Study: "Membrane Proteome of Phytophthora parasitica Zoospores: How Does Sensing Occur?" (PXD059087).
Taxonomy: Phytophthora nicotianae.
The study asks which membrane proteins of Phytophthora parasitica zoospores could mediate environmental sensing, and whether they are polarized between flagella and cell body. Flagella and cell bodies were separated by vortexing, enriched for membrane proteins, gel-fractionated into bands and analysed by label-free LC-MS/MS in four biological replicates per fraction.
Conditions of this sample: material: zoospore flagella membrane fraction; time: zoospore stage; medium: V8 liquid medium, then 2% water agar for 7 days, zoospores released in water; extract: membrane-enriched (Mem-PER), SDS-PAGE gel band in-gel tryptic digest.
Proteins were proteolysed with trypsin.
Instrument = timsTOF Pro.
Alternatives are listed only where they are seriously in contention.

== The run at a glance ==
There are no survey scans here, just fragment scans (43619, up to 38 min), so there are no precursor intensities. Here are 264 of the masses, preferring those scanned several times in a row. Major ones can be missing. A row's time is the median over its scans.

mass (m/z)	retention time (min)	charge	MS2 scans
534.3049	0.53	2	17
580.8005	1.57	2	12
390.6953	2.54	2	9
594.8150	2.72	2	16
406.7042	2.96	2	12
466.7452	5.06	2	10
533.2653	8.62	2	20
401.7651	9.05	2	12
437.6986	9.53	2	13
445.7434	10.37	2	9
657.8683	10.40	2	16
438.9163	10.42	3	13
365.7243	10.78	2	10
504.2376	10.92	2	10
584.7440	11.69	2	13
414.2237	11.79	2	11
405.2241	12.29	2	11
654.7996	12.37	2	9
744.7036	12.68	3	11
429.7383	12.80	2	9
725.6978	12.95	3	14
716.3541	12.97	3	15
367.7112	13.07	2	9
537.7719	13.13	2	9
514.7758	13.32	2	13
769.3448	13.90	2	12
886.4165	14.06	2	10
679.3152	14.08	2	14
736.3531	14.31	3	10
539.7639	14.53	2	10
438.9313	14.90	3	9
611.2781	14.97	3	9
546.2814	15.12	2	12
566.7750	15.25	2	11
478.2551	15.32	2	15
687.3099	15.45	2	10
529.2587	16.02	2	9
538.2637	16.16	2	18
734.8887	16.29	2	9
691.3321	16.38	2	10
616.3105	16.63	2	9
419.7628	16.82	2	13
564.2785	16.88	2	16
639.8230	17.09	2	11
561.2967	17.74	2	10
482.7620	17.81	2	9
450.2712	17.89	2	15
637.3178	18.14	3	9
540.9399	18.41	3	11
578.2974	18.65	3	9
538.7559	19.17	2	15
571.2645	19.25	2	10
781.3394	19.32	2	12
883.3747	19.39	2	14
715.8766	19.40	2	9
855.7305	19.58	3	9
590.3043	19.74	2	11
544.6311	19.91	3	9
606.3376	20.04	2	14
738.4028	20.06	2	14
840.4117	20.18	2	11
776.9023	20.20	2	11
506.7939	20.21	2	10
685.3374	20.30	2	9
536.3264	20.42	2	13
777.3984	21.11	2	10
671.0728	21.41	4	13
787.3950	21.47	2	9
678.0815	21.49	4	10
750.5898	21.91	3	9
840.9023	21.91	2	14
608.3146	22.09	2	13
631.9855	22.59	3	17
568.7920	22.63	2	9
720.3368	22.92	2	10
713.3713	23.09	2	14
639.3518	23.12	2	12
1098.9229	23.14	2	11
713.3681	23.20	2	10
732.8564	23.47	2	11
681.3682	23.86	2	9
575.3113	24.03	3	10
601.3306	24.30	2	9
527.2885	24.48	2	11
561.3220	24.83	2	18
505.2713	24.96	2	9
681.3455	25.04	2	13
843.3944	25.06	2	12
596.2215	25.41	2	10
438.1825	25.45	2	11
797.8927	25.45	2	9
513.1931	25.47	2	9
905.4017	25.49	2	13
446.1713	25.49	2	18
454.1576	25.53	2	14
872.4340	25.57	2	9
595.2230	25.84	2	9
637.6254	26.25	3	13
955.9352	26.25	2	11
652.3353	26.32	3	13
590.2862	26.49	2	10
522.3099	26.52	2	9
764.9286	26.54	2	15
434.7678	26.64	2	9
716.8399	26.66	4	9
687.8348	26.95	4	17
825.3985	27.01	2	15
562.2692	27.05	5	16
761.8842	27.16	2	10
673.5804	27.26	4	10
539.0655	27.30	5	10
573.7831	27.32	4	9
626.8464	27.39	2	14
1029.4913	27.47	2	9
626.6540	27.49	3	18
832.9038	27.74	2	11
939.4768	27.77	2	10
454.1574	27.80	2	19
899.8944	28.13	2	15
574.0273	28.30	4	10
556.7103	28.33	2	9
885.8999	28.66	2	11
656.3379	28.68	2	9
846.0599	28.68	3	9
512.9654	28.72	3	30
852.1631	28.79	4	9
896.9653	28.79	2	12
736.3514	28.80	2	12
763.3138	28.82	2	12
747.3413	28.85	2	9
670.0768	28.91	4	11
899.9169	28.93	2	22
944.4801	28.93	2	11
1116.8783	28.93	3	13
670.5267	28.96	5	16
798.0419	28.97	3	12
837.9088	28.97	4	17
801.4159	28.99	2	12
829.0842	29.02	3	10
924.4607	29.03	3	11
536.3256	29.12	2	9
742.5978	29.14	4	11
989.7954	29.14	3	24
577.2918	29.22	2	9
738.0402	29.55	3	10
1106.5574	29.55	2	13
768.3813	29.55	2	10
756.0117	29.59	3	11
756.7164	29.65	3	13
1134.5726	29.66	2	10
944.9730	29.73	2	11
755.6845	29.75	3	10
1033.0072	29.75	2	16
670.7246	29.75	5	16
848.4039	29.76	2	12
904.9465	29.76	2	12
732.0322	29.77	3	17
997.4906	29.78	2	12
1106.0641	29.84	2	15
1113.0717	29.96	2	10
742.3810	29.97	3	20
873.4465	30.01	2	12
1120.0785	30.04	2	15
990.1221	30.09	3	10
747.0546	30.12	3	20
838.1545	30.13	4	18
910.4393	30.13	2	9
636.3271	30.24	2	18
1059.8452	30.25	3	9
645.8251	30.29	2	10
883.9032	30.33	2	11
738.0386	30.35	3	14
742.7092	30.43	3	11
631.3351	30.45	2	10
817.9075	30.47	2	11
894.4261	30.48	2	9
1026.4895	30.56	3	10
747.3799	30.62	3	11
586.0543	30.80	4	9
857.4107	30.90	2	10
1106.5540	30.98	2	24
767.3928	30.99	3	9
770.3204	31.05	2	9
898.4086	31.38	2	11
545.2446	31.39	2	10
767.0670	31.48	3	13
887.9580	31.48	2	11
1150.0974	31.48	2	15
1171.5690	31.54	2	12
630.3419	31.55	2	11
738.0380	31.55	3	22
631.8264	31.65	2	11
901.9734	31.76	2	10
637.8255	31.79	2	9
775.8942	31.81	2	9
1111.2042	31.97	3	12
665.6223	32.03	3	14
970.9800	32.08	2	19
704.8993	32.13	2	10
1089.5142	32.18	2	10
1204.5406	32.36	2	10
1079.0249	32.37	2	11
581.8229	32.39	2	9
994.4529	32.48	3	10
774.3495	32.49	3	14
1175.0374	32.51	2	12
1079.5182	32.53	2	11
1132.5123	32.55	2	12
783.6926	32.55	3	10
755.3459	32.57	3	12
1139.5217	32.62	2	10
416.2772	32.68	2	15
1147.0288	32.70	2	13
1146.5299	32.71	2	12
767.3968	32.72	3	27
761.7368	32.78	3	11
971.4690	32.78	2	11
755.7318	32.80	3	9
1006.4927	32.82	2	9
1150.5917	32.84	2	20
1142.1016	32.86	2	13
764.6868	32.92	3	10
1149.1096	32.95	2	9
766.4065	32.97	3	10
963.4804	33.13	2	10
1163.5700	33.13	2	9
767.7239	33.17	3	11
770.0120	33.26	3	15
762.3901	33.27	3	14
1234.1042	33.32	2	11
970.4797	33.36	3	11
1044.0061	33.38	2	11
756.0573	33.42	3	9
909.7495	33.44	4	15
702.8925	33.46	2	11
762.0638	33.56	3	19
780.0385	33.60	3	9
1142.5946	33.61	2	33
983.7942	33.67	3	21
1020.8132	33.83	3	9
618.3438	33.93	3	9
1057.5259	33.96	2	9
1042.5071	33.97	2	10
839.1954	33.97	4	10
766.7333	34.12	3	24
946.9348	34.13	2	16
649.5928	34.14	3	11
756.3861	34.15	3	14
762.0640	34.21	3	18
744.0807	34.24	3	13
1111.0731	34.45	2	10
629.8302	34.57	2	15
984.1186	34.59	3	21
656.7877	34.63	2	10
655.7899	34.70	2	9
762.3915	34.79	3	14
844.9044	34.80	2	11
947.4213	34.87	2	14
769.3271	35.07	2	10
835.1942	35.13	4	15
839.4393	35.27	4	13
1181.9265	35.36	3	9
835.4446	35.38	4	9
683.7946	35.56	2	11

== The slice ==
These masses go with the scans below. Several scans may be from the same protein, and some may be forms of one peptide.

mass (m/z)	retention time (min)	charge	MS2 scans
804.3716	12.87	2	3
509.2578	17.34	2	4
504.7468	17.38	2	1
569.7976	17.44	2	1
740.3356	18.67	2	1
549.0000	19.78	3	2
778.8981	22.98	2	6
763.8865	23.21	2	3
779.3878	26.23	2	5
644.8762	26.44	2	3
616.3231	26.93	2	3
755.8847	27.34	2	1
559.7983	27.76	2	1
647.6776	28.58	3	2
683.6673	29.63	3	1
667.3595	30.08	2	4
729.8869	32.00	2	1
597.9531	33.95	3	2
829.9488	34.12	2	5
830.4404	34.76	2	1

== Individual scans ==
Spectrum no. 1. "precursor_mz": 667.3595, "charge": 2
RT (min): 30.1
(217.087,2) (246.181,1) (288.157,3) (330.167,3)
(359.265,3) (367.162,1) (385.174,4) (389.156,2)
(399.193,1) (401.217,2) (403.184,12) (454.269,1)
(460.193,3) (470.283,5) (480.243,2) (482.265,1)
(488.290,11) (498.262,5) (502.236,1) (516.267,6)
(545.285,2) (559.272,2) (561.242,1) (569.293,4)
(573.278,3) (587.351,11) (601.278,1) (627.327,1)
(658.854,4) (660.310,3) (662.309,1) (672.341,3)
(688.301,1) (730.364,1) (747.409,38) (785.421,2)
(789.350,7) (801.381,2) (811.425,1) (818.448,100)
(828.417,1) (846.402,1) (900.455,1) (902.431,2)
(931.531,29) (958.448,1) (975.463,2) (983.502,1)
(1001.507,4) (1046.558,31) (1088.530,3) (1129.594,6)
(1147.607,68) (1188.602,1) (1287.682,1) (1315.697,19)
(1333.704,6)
Explained peaks:
y_2: 246.18
y_3: 359.27
y_6: 747.41
y_7: 818.45
y_8: 931.53
y_9: 1046.56
y_10: 1147.61
b_3: 288.16
b_4: 403.18
b_5: 516.27
b_8: 846.40
b_10: 1088.53
y_7-NH3++: 401.22
y_10-H2O: 1129.59
b_4-H2O: 385.17
b_5-H2O: 498.26
b_6-H2O: 569.29
precursor: 1333.70
internal TDI: 330.17
internal C[Carbamidomethyl]VEL: 502.24
Top candidate: SVTDIAC[Carbamidomethyl]VELVK
P(correct): 99%
Other possibilities: nothing close

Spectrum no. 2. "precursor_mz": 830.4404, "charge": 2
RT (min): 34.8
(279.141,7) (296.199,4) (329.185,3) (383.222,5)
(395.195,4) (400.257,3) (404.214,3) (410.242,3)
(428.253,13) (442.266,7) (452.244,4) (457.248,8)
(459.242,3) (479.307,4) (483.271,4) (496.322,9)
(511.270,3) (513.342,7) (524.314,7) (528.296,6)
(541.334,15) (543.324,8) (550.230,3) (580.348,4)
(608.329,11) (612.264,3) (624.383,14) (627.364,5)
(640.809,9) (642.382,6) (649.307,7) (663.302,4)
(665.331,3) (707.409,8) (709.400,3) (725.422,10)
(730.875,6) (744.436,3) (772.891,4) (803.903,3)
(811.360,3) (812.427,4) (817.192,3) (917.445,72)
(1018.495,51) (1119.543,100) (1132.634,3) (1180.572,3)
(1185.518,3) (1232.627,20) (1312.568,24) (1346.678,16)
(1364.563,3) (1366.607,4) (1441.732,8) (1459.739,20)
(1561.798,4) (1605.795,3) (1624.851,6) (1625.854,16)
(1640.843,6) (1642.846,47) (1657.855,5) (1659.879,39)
Explained peaks:
y_3: 457.25
y_7: 917.45
y_8: 1018.50
y_9: 1119.54
y_10: 1232.63
y_11: 1346.68
b_4: 428.25
b_5: 541.33
b_6: 642.38
y_11-NH3++: 665.33
y_12-H2O: 1441.73
b_3-H2O: 296.20
b_4-H2O: 410.24
b_5-NH3: 524.31
b_7-H2O: 725.42
a_4: 400.26
a_5: 513.34
precursor: 1659.88
internal TLN: 329.19
internal TLNL: 442.27
Top candidate: VTLNLTTPYQ[Deamidated]AFYK
P(correct): 90%
Other possibilities: nothing close

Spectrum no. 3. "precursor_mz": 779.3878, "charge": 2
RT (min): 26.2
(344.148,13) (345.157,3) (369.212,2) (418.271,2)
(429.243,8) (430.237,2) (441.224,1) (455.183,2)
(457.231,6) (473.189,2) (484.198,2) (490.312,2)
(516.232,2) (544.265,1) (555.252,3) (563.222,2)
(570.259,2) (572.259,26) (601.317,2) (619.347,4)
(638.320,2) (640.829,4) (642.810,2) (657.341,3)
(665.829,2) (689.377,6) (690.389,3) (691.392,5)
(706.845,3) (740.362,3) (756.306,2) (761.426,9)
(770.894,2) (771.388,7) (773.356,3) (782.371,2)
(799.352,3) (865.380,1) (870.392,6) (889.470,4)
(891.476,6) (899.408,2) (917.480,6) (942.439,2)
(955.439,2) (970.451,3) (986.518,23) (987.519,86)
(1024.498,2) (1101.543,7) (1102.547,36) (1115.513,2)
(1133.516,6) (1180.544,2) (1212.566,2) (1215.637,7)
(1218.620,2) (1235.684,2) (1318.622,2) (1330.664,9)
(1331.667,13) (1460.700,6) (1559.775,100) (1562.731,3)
Explained peaks:
y_4: 418.27
y_7: 689.38
y_9: 889.47
y_10: 986.52
y_11: 1101.54
b_3: 344.15
b_4: 457.23
b_5: 572.26
y_6-NH3: 601.32
a_5: 544.27
Top candidate: VEDIDPEAAQ[Deamidated]AGLTK
P(correct): 50%
Other possibilities: anything else, probability 50%

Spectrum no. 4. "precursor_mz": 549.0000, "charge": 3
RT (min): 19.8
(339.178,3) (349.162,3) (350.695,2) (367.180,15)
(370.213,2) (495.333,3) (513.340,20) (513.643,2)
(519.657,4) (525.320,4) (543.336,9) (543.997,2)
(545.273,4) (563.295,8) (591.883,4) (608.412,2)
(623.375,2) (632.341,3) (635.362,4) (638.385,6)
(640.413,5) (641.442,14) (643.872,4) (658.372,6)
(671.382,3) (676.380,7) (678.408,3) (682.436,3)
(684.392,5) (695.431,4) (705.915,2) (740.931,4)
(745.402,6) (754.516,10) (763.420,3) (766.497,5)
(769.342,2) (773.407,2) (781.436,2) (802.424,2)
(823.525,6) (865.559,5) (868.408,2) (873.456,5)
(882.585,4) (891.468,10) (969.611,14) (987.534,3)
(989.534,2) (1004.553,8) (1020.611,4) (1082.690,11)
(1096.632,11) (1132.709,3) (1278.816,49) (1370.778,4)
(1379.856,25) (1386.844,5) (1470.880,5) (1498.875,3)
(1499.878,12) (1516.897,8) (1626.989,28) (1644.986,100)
Explained peaks:
y_5: 513.34
y_6: 641.44
y_7: 754.52
y_8: 882.59
y_9: 969.61
y_10: 1082.69
y_12: 1278.82
y_13: 1379.86
y_14: 1516.90
y_15+++: 525.32
b_6: 563.30
b_7: 676.38
b_8: 763.42
b_9: 891.47
b_10: 1004.55
b_13++: 643.87
b_15: 1498.88
y_8-NH3: 865.56
y_14-NH3: 1499.88
b_4-H2O: 349.16
b_6-H2O: 545.27
b_7-H2O: 658.37
b_8-H2O: 745.40
b_9-H2O: 873.46
b_10-NH3: 987.53
b_13-NH3++: 635.36
b_14-H2O++: 684.39
b_15-H2O++: 740.93
a_15: 1470.88
precursor: 1644.99
internal PVLSQL: 638.39
Top candidate: AGHTPVLSQLKPGVIK
P(correct): 99%
Other possibilities: nothing close

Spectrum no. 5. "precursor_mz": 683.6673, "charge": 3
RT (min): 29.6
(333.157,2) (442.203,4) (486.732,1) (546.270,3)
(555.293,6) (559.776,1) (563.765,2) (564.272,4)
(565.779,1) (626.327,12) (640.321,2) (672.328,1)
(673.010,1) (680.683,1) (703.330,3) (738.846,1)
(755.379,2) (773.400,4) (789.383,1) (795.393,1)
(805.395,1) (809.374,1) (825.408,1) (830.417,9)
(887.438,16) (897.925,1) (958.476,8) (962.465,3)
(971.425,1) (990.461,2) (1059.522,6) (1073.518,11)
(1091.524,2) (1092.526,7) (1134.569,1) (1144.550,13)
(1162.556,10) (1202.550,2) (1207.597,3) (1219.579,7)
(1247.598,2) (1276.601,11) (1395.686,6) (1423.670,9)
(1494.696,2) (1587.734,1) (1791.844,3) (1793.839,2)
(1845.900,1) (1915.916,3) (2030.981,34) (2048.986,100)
Explained peaks:
y_4: 442.20
y_5: 555.29
y_6: 626.33
y_7: 773.40
y_8: 830.42
y_9: 887.44
y_10: 958.48
y_11: 1059.52
y_15++: 789.38
y_17: 1791.84
b_8: 990.46
b_9: 1091.52
b_9++: 546.27
b_10: 1162.56
b_11: 1219.58
b_12: 1276.60
b_13: 1423.67
b_14: 1494.70
b_17: 1845.90
y_7-H2O: 755.38
b_8-H2O++: 486.73
b_9-H2O: 1073.52
b_10-H2O: 1144.55
b_11-NH3: 1202.55
b_13-H2O++: 703.33
b_14-H2O++: 738.85
b_15-H2O++: 795.39
precursor: 2048.99
internal AGGF: 333.16
Top candidate: EKDVHSFFTAGGFALTHAN
P(correct): 99%
Other possibilities: nothing close

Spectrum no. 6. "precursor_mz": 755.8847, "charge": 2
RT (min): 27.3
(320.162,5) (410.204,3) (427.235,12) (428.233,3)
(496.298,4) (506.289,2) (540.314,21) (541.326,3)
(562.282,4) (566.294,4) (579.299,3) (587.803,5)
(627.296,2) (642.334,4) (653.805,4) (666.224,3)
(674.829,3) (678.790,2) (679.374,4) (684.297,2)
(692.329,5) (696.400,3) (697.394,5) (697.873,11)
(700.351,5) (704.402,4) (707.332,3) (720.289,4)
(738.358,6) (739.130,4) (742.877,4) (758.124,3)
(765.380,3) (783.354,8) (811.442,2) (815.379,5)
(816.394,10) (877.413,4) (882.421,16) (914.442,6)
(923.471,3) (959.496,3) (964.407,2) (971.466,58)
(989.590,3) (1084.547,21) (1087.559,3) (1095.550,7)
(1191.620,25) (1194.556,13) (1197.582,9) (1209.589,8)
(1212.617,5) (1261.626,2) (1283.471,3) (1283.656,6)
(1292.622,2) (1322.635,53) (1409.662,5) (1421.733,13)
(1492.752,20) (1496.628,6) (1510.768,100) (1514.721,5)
Explained peaks:
y_3: 320.16
y_7: 700.35
y_8: 815.38
y_9: 914.44
y_10: 971.47
y_11: 1084.55
y_12: 1212.62
y_13: 1283.66
y_13++: 642.33
b_4: 427.24
b_5: 540.31
b_7: 696.40
b_8: 811.44
b_12: 1191.62
b_13: 1322.64
b_14: 1421.73
b_4-NH3: 410.20
b_7-NH3: 679.37
b_12-NH3++: 587.80
Top candidate: LNAQIGVDTHAAMVA
P(correct): 99%
Other possibilities: nothing close

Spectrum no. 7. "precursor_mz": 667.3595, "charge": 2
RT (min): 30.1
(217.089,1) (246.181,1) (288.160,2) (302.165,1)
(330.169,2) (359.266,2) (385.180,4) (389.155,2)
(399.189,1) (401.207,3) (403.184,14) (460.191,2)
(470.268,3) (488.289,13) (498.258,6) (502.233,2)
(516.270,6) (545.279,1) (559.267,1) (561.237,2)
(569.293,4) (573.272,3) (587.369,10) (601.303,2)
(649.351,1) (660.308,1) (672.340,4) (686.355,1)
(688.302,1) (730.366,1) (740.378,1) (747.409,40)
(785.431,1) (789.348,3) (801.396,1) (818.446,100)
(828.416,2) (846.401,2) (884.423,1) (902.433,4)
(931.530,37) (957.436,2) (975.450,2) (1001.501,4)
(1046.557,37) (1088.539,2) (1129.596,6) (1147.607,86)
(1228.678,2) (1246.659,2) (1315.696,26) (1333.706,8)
The same precursor as scan 1 and at about the same time. Shared peaks include that scan's b_10, y_2, y_3, y_6, y_7, y_8, y_9 and y_10.
Explained peaks:
y_2: 246.18
y_3: 359.27
y_5: 587.37
y_6: 747.41
y_7: 818.45
y_8: 931.53
y_9: 1046.56
y_10: 1147.61
y_11: 1246.66
b_3: 288.16
b_4: 403.18
b_5: 516.27
b_8: 846.40
b_9: 975.45
b_10: 1088.54
y_7-NH3++: 401.21
y_10-H2O: 1129.60
y_11-H2O: 1228.68
b_5-H2O: 498.26
b_6-H2O: 569.29
b_9-H2O: 957.44
precursor: 1333.71
internal TDI: 330.17
internal C[Carbamidomethyl]VEL: 502.23
Top candidate: SVTDIAC[Carbamidomethyl]VELVK
P(correct): 99%
Other possibilities: nothing close

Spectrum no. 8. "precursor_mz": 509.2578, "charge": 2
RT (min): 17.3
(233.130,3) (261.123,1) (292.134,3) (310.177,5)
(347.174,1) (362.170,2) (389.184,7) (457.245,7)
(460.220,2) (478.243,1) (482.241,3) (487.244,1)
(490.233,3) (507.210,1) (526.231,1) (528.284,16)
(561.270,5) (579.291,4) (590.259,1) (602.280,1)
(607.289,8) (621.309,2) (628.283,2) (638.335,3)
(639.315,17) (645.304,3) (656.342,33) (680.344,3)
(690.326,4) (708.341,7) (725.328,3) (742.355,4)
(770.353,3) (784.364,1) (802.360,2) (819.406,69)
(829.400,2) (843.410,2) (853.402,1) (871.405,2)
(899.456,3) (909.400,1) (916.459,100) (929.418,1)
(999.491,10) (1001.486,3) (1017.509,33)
Explained peaks:
y_2: 310.18
y_3: 457.25
y_4: 528.28
y_5: 656.34
y_6: 819.41
y_7: 916.46
b_3: 362.17
b_4: 490.23
b_5: 561.27
b_6: 708.34
b_7: 871.41
y_5-NH3: 639.32
b_6-H2O: 690.33
b_7-H2O: 853.40
a_6: 680.34
a_7: 843.41
precursor: 1017.51
internal PY-CO: 233.13
internal PY: 261.12
internal QAF: 347.17
internal PYQ: 389.18
internal PYQA: 460.22
internal PYQAF: 607.29
internal PYQAFY: 770.35
Top candidate: TPYQAFYK
P(correct): 99%
Other possibilities: nothing close

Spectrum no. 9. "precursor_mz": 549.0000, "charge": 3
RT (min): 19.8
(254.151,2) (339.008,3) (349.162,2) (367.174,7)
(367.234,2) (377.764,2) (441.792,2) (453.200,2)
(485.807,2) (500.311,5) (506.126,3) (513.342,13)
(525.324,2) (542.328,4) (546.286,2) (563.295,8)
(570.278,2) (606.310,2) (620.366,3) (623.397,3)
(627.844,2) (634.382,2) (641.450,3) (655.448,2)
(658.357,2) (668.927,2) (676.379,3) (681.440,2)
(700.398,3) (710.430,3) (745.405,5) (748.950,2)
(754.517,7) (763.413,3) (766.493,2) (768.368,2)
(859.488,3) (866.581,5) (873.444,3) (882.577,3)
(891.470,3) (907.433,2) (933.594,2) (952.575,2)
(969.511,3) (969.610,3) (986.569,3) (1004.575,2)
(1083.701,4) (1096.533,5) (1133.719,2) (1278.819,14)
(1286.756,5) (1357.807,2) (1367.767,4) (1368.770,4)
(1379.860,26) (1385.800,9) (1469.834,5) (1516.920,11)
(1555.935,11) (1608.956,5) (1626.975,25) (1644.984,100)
Same precursor as scan 4 and at about the same time. The peaks in common include that scan's y_5, y_7, y_8, y_9, y_12, y_13, y_14 and y_15+++.
Explained peaks:
y_5: 513.34
y_7: 754.52
y_7++: 377.76
y_8: 882.58
y_8++: 441.79
y_9: 969.61
y_12: 1278.82
y_13: 1379.86
y_14: 1516.92
y_15+++: 525.32
b_4: 367.17
b_6: 563.30
b_7: 676.38
b_8: 763.41
b_9: 891.47
b_14: 1385.80
y_9-NH3: 952.58
y_13-H2O++: 681.44
y_15-H2O: 1555.94
b_4-H2O: 349.16
b_8-H2O: 745.41
b_14-H2O: 1367.77
b_14-NH3: 1368.77
precursor: 1644.98
internal PGV: 254.15
internal PGVI: 367.23
Top candidate: AGHTPVLSQLKPGVIK
P(correct): 99%
Other possibilities: nothing close

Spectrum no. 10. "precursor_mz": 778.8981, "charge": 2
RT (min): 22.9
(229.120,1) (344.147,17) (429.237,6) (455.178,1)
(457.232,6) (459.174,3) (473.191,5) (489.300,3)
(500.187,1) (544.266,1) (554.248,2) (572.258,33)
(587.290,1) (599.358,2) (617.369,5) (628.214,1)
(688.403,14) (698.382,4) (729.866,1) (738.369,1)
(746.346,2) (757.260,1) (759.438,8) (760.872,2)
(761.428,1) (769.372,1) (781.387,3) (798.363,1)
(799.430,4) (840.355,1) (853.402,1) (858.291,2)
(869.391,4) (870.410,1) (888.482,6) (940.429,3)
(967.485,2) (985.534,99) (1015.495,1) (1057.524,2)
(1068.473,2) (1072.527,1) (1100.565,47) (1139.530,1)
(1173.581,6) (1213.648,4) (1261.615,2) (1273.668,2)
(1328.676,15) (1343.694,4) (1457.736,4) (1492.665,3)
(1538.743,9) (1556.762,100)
Explained peaks:
y_5: 489.30
y_6: 617.37
y_7: 688.40
y_8: 759.44
y_9: 888.48
y_10: 985.53
y_11: 1100.57
y_12: 1213.65
y_13: 1328.68
y_14: 1457.74
b_2: 229.12
b_3: 344.15
b_4: 457.23
b_5: 572.26
b_7: 798.36
b_8: 869.39
b_9: 940.43
b_11: 1139.53
y_6-H2O: 599.36
b_5-H2O: 554.25
a_4: 429.24
a_5: 544.27
internal EDID: 473.19
Top candidate: VEDIDPEAAQAGLTK
P(correct): 99%
Other possibilities: nothing close

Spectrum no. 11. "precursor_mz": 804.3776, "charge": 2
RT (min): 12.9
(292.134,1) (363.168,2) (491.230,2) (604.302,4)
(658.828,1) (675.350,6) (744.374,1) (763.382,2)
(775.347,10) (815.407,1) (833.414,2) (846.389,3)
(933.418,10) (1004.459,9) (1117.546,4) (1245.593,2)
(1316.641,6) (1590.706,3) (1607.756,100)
Explained peaks:
y_7: 775.35
y_8: 846.39
y_9: 933.42
y_10: 1004.46
y_11: 1117.55
y_12: 1245.59
y_13: 1316.64
y_13++: 658.83
b_2: 292.13
b_3: 363.17
b_4: 491.23
b_5: 604.30
b_6: 675.35
b_8: 833.41
b_7-H2O: 744.37
b_8-H2O: 815.41
precursor: 1607.76
Top candidate: YQAQLASAPEGSEEK
P(correct): 99%
Other possibilities: nothing close

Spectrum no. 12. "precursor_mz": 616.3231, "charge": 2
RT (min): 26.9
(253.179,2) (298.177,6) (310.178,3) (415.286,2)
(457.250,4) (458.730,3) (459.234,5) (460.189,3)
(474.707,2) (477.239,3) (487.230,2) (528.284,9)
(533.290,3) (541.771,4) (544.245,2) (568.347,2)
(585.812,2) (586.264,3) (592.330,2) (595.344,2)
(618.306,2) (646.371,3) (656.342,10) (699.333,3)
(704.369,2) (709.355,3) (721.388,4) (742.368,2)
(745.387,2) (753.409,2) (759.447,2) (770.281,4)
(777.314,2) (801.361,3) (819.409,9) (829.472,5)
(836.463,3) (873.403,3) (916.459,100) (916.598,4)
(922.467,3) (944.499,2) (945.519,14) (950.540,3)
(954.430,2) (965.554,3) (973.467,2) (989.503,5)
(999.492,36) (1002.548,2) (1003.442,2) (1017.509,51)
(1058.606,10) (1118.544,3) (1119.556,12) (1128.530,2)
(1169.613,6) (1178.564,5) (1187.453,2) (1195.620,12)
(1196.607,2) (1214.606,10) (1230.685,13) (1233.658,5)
Compared with scan 8, this peptide measures about 214.13 Da heavier. Recurring here: scan 8's y_2, y_3, y_4, y_5, y_6 and y_7. Shifted by that mass: that scan's b_4 to 704.37 (b_6 here), b_6 to 922.47 (b_8 here).
Explained peaks:
y_2: 310.18
y_3: 457.25
y_4: 528.28
y_5: 656.34
y_6: 819.41
y_7: 916.46
y_7++: 458.73
y_8: 1017.51
y_9: 1118.54
b_6: 704.37
b_8: 922.47
y_8-H2O: 999.49
b_3-H2O: 298.18
Top candidate: LTTPYQAFYK
P(correct): 99%
Other possibilities: nothing close

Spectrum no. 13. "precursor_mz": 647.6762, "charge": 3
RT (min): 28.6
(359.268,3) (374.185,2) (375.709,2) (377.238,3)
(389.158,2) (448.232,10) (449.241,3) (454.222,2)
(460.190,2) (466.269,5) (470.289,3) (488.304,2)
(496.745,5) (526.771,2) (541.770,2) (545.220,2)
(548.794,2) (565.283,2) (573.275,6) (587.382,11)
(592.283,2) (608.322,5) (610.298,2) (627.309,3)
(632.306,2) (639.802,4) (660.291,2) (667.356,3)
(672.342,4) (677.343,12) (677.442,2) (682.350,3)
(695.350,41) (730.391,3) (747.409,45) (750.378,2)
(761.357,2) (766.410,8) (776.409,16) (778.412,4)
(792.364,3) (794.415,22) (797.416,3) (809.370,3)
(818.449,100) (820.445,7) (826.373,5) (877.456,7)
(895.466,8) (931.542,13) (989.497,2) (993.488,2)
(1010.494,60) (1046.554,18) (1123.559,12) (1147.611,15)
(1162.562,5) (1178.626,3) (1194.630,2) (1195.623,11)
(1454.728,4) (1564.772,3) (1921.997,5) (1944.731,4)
Relative to scan 1, the neutral mass is about 607.30 Da heavier. Recurring here: scan 1's y_3, y_6, y_7, y_8, y_9 and y_10. Moved by the same mass: that scan's b_3 to 895.47 (b_9 here), b_4 to 1010.49 (b_10 here), b_5 to 1123.56 (b_11 here).
Explained peaks:
y_3: 359.27
y_4: 488.30
y_5: 587.38
y_6: 747.41
y_7: 818.45
y_8: 931.54
y_8++: 466.27
y_9: 1046.55
y_10: 1147.61
y_12++: 667.36
b_6: 608.32
b_7: 695.35
b_8: 794.42
b_9: 895.47
b_9++: 448.23
b_10: 1010.49
b_11: 1123.56
b_12: 1194.63
y_4-H2O: 470.29
y_6-NH3: 730.39
b_7-H2O: 677.34
b_8-H2O: 776.41
b_9-H2O: 877.46
b_10-H2O++: 496.75
b_15-H2O: 1564.77
internal DIAC[Carbamidomethyl]: 460.19
Top candidate: ALTHANSVTDIAC[Carbamidomethyl]VELVK
P(correct): 99%
Other possibilities: nothing close

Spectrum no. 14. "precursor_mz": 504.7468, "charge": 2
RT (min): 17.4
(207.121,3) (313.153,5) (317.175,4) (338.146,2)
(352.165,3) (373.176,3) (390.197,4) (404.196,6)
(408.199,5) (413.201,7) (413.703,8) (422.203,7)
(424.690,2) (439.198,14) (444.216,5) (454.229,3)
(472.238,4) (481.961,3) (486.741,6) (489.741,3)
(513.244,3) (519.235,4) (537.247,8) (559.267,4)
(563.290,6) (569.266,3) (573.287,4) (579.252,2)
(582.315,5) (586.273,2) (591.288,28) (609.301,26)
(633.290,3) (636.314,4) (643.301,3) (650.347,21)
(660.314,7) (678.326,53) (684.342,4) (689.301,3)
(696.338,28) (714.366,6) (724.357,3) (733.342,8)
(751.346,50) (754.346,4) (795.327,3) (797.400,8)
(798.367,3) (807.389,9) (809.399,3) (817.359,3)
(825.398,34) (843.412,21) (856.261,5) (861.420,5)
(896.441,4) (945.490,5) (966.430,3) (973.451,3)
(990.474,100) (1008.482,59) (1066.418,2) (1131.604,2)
Explained peaks:
y_2: 313.15
y_4: 537.25
y_5: 636.31
y_6: 751.35
b_3: 373.18
b_4: 472.24
b_5: 609.30
b_6: 696.34
b_7: 843.41
b_7++: 422.20
y_4-H2O: 519.24
y_6-H2O: 733.34
y_7-H2O: 861.42
b_4-H2O: 454.23
b_5-H2O: 591.29
b_6-H2O: 678.33
b_7-H2O: 825.40
b_7-H2O++: 413.20
precursor: 1008.48
internal DVH: 352.17
internal DVHS: 439.20
Top candidate: EKDVHSFF
P(correct): 99%
Other possibilities: nothing close

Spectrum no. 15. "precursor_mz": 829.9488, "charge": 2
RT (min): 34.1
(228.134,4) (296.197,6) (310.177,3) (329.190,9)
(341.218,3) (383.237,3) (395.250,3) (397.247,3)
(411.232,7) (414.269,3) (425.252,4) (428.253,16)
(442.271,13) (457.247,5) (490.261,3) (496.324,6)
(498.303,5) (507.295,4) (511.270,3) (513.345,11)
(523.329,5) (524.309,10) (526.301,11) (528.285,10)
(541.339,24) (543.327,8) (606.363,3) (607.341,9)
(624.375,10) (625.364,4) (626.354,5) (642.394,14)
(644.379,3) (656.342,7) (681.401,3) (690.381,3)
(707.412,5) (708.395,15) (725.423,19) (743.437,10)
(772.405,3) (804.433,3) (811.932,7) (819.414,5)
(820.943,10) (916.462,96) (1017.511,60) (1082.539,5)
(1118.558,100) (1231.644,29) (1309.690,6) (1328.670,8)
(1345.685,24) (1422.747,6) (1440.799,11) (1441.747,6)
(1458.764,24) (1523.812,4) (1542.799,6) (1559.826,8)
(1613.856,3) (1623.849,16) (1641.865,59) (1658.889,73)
Against scan 2, this peptide measures about 0.98 Da lighter. Shared peaks include that scan's b_4, b_5, b_6 and y_3. Shifted by that mass: that scan's y_7 to 916.46, y_8 to 1017.51, y_9 to 1118.56, y_10 to 1231.64, y_11 to 1345.69.
Explained peaks:
y_2: 310.18
y_3: 457.25
y_4: 528.29
y_5: 656.34
y_6: 819.41
y_7: 916.46
y_8: 1017.51
y_9: 1118.56
y_10: 1231.64
y_11: 1345.69
y_12: 1458.76
y_13: 1559.83
b_4: 428.25
b_5: 541.34
b_6: 642.39
b_7: 743.44
y_11-NH3: 1328.67
y_12-NH3: 1441.75
y_13-NH3: 1542.80
b_3-H2O: 296.20
b_4-NH3: 411.23
b_5-H2O: 523.33
b_5-NH3: 524.31
b_6-H2O: 624.38
b_6-NH3: 625.36
b_7-H2O: 725.42
a_5: 513.35
precursor-H2O++: 820.94
precursor: 1658.89
internal LN: 228.13
internal LNL: 341.22
internal TLNL: 442.27
Top candidate: VTLNLTTPYQAFYK
P(correct): 99%
Other possibilities: nothing close

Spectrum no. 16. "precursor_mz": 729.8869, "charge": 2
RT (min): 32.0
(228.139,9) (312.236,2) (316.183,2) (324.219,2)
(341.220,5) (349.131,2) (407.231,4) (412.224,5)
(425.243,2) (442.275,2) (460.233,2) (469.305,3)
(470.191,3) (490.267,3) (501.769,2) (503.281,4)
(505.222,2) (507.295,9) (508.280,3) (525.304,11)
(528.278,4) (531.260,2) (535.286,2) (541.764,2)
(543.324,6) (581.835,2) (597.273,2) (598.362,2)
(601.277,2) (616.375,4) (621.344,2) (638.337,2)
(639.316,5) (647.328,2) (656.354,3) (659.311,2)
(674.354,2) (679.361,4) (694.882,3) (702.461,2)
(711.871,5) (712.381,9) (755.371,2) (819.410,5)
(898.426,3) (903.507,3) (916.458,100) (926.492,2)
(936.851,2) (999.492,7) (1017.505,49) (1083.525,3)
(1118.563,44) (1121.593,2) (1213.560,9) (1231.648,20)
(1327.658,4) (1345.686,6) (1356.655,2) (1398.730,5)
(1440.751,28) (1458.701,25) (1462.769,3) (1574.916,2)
Relative to scan 15, this peptide measures about 200.12 Da lighter. Recurring here: that scan's y_4, y_5, y_6, y_7, y_8, y_9, y_10 and y_11. Moved by the same mass: that scan's b_5 to 341.22 (b_3 here), b_6 to 442.28 (b_4 here), b_7 to 543.32 (b_5 here).
Explained peaks:
y_4: 528.28
y_5: 656.35
y_6: 819.41
y_7: 916.46
y_8: 1017.51
y_9: 1118.56
y_10: 1231.65
y_11: 1345.69
b_2: 228.14
b_3: 341.22
b_4: 442.28
b_5: 543.32
y_5-NH3: 639.32
y_8-H2O: 999.49
y_11-H2O: 1327.66
b_4-NH3: 425.24
b_5-H2O: 525.30
Top candidate: LNLTTPYQAFYK
P(correct): 99%
Other possibilities: nothing close

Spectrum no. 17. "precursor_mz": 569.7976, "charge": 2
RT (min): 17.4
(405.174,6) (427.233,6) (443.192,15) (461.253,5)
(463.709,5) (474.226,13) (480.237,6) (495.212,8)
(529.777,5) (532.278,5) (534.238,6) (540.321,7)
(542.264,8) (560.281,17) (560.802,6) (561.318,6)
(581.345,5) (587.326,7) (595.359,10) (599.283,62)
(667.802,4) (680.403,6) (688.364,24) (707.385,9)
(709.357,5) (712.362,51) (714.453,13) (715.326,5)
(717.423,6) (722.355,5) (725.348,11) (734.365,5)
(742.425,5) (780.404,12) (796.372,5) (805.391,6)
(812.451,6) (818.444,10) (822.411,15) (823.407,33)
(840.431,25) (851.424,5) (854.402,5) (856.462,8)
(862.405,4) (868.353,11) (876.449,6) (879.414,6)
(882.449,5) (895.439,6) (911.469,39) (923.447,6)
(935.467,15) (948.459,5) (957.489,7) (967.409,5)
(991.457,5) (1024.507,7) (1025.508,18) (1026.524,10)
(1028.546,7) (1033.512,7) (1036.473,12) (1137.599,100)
Compared with scan 6, this peptide measures about 372.17 Da lighter. The peaks in common include that scan's b_4 and b_5. Shifted by that mass: scan 6's y_9 to 542.26 (y_5 here), y_10 to 599.28 (y_6 here), y_11 to 712.36 (y_7 here), y_12 to 840.43 (y_8 here), y_13 to 911.47 (y_9 here).
Explained peaks:
y_4: 443.19
y_5: 542.26
y_6: 599.28
y_7: 712.36
y_8: 840.43
y_9: 911.47
y_10: 1025.51
b_4: 427.23
b_5: 540.32
y_8-H2O: 822.41
y_8-NH3: 823.41
b_9-NH3: 895.44
precursor-H2O++: 560.80
Top candidate: LNAQIGVDTHA
P(correct): 99%
Other possibilities: nothing close

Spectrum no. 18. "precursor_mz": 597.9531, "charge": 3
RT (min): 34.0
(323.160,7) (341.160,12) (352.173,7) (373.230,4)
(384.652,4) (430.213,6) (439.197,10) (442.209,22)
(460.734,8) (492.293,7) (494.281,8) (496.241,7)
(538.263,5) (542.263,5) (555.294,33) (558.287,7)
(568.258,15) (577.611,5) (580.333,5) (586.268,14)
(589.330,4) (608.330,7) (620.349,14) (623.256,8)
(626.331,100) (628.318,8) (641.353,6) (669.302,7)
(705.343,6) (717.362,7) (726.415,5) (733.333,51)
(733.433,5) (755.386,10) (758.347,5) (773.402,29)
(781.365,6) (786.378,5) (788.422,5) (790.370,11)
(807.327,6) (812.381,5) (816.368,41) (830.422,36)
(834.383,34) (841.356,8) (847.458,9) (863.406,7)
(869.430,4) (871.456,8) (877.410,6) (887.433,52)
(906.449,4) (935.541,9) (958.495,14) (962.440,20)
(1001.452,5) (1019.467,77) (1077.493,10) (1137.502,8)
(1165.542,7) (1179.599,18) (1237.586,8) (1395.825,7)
Relative to scan 5, the neutral mass is about 257.14 Da lighter. The peaks in common include scan 5's y_4, y_5, y_6, y_7 and y_8. Shifted by that mass: that scan's b_8 to 733.33 (b_6 here), b_9 to 834.38 (b_7 here), b_11 to 962.44 (b_9 here), b_12 to 1019.47 (b_10 here).
Explained peaks:
y_3: 341.16
y_4: 442.21
y_5: 555.29
y_6: 626.33
y_7: 773.40
y_8: 830.42
b_4: 439.20
b_5: 586.27
b_6: 733.33
b_7: 834.38
b_9: 962.44
b_10: 1019.47
b_12: 1237.59
y_5-NH3: 538.26
y_7-H2O: 755.39
y_9-H2O: 869.43
b_5-H2O: 568.26
b_7-H2O: 816.37
b_10-H2O: 1001.45
a_6: 705.34
Top candidate: DVHSFFTAGGFALTHAN
P(correct): 99%
Other possibilities: nothing close

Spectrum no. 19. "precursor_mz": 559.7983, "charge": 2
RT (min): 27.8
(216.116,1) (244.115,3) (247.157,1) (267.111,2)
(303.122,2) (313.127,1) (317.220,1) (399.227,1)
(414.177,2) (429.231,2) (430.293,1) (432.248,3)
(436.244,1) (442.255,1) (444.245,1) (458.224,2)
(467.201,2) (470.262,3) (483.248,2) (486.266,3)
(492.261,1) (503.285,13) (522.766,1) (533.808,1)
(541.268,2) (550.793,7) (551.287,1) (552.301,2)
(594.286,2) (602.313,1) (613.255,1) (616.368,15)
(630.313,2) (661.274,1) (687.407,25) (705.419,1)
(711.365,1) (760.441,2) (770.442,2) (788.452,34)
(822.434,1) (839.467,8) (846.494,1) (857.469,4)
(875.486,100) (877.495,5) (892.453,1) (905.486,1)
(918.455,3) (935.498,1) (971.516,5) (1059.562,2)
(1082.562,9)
Explained peaks:
y_3: 317.22
y_4: 432.25
y_5: 503.29
y_6: 616.37
y_7: 687.41
y_8: 788.45
y_9: 875.49
y_8-H2O: 770.44
y_9-H2O: 857.47
b_4-H2O: 414.18
a_2: 216.12
precursor-H2O++: 550.79
precursor-NH3++: 551.29
Top candidate: GWSTAIADAVK
P(correct): 99%
Other possibilities: nothing close

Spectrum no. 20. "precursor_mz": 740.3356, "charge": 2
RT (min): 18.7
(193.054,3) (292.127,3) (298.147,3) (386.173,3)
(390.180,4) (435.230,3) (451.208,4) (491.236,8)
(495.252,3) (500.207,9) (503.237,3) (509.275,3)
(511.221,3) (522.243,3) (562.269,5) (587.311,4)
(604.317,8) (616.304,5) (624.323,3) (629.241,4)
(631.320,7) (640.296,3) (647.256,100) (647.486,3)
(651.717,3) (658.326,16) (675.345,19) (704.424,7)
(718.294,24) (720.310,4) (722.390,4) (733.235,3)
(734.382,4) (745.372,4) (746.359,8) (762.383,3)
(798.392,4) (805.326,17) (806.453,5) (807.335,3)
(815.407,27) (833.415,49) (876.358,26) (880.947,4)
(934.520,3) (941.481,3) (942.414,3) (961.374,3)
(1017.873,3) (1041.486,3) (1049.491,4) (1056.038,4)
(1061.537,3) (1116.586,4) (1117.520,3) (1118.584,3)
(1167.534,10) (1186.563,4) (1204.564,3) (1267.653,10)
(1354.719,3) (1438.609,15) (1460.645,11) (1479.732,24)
Against scan 11, this peptide measures about 128.08 Da lighter. Shared peaks include scan 11's b_2, b_4, b_5, b_6 and b_8. Moved by the same mass: that scan's y_7 to 647.26 (y_6 here), y_8 to 718.29 (y_7 here), y_9 to 805.33 (y_8 here), y_10 to 876.36 (y_9 here), y_12 to 1117.52 (y_11 here).
Explained peaks:
y_6: 647.26
y_7: 718.29
y_8: 805.33
y_9: 876.36
y_11: 1117.52
b_2: 292.13
b_4: 491.24
b_5: 604.32
b_6: 675.35
b_7: 762.38
b_8: 833.42
y_6-H2O: 629.24
b_6-NH3: 658.33
b_8-H2O: 815.41
b_10-H2O: 1041.49
b_12-NH3: 1186.56
Top candidate: YQAQLASAPEGSEE
P(correct): 90%
Other possibilities: nothing close

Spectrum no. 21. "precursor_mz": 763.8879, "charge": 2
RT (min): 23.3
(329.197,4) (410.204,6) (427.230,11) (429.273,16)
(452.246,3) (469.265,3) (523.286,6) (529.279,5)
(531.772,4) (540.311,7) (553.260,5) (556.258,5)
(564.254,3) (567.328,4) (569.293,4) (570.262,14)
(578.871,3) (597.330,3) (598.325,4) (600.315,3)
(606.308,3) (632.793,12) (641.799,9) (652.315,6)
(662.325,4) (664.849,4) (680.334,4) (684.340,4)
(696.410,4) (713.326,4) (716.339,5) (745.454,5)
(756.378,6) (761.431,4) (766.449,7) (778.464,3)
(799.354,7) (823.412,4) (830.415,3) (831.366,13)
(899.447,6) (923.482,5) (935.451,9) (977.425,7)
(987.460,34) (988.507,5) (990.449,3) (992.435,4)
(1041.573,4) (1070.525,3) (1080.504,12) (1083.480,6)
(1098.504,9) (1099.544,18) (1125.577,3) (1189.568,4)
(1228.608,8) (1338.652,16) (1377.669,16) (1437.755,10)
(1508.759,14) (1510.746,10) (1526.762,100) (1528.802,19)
Compared with scan 6, the neutral mass is about 16.01 Da heavier. The peaks in common include scan 6's b_4, b_5 and b_7. Moved by the same mass: scan 6's b_13 to 1338.65, y_8 to 831.37, y_10 to 987.46, y_12 to 1228.61.
Explained peaks:
y_7: 716.34
y_8: 831.37
y_10: 987.46
y_12: 1228.61
b_4: 427.23
b_5: 540.31
b_6: 597.33
b_7: 696.41
b_13: 1338.65
y_13-NH3++: 641.80
b_4-NH3: 410.20
b_5-NH3: 523.29
precursor: 1526.76
Top candidate: LNAQIGVDTHAAM[Oxidation]VA
P(correct): 80%
Other possibilities: LNAQIGVDTH[Oxidation]AAMVA, probability 15%
The fragments leave the site open.

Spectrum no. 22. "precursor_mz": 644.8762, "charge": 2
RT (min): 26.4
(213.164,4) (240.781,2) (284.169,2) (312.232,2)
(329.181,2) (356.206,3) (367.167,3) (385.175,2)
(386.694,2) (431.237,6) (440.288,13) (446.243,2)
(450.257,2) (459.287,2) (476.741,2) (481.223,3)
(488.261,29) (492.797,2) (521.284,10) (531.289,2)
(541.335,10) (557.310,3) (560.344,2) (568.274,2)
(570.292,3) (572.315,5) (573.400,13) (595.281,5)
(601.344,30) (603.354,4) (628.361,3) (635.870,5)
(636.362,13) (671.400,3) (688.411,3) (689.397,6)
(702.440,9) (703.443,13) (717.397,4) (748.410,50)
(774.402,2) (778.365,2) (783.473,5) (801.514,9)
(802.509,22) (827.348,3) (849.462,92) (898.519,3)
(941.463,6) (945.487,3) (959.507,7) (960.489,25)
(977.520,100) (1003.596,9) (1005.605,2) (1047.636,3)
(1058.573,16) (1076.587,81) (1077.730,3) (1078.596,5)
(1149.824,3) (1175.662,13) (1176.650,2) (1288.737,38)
Explained peaks:
y_3: 431.24
y_4: 488.26
y_5: 601.34
y_6: 748.41
y_7: 849.46
y_8: 977.52
y_9: 1076.59
y_10: 1175.66
b_2: 213.16
b_3: 312.23
b_4: 440.29
b_5: 541.34
b_6: 688.41
y_8-H2O: 959.51
y_8-NH3: 960.49
y_9-H2O: 1058.57
b_7-H2O: 783.47
precursor-H2O++: 635.87
precursor-NH3++: 636.36
precursor: 1288.74
internal VQT: 329.18
internal FIGQ: 446.24
Top candidate: IVVQTFIGQQR
P(correct): 99%
Other possibilities: nothing close

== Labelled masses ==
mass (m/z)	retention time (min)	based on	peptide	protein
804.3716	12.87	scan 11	YQAQLASAPEGSEEK	Flavohemoprotein (A0A0W8DFR4)
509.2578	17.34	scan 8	TPYQAFYK	Flavohemoprotein (A0A0W8DFR4)
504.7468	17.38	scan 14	EKDVHSFF	Flavohemoprotein (A0A0W8DFR4)
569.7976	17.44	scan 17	LNAQIGVDTHA	Flavohemoprotein (A0A0W8DFR4)
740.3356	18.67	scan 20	YQAQLASAPEGSEE	Flavohemoprotein (A0A0W8DFR4)
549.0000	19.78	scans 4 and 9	AGHTPVLSQLKPGVIK	Flavohemoprotein (A0A0W8DFR4)
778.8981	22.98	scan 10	VEDIDPEAAQAGLTK	Flavohemoprotein (A0A0W8DFR4)
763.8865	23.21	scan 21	LNAQIGVDTHAAM[Oxidation]VA (site uncertain)	Flavohemoprotein (A0A0W8DFR4)
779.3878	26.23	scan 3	VEDIDPEAAQ[Deamidated]AGLTK (uncertain)	Flavohemoprotein (A0A0W8DFR4), if the peptide is right
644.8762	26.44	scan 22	IVVQTFIGQQR	Flavohemoprotein (A0A0W8DFR4)
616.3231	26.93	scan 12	LTTPYQAFYK	Flavohemoprotein (A0A0W8DFR4)
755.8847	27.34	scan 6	LNAQIGVDTHAAMVA	Flavohemoprotein (A0A0W8DFR4)
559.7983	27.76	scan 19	GWSTAIADAVK	Flavohemoprotein (A0A0W8DFR4)
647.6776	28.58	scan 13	ALTHANSVTDIAC[Carbamidomethyl]VELVK	Flavohemoprotein (A0A0W8DFR4)
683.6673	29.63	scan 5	EKDVHSFFTAGGFALTHAN	Flavohemoprotein (A0A0W8DFR4)
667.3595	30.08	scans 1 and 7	SVTDIAC[Carbamidomethyl]VELVK	Flavohemoprotein (A0A0W8DFR4)
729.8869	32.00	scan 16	LNLTTPYQAFYK	Flavohemoprotein (A0A0W8DFR4)
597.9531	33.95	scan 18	DVHSFFTAGGFALTHAN	Flavohemoprotein (A0A0W8DFR4)
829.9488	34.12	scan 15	VTLNLTTPYQAFYK	Flavohemoprotein (A0A0W8DFR4)
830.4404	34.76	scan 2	VTLNLTTPYQ[Deamidated]AFYK	Flavohemoprotein (A0A0W8DFR4)

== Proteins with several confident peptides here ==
- Scans 1, 2, 4, 5, 6, 7, 8, 9, 10, 11, 12, 13, 14, 15, 16, 17, 18, 19, 20, 21 and 22: 17 peptides of Flavohemoprotein (AM588_10007894, A0A0W8DFR4). These scans cover residues 34-47, 67-82, 88-163, 194-204 and 218-228 of its 269 residues. Scan 3 may belong here too.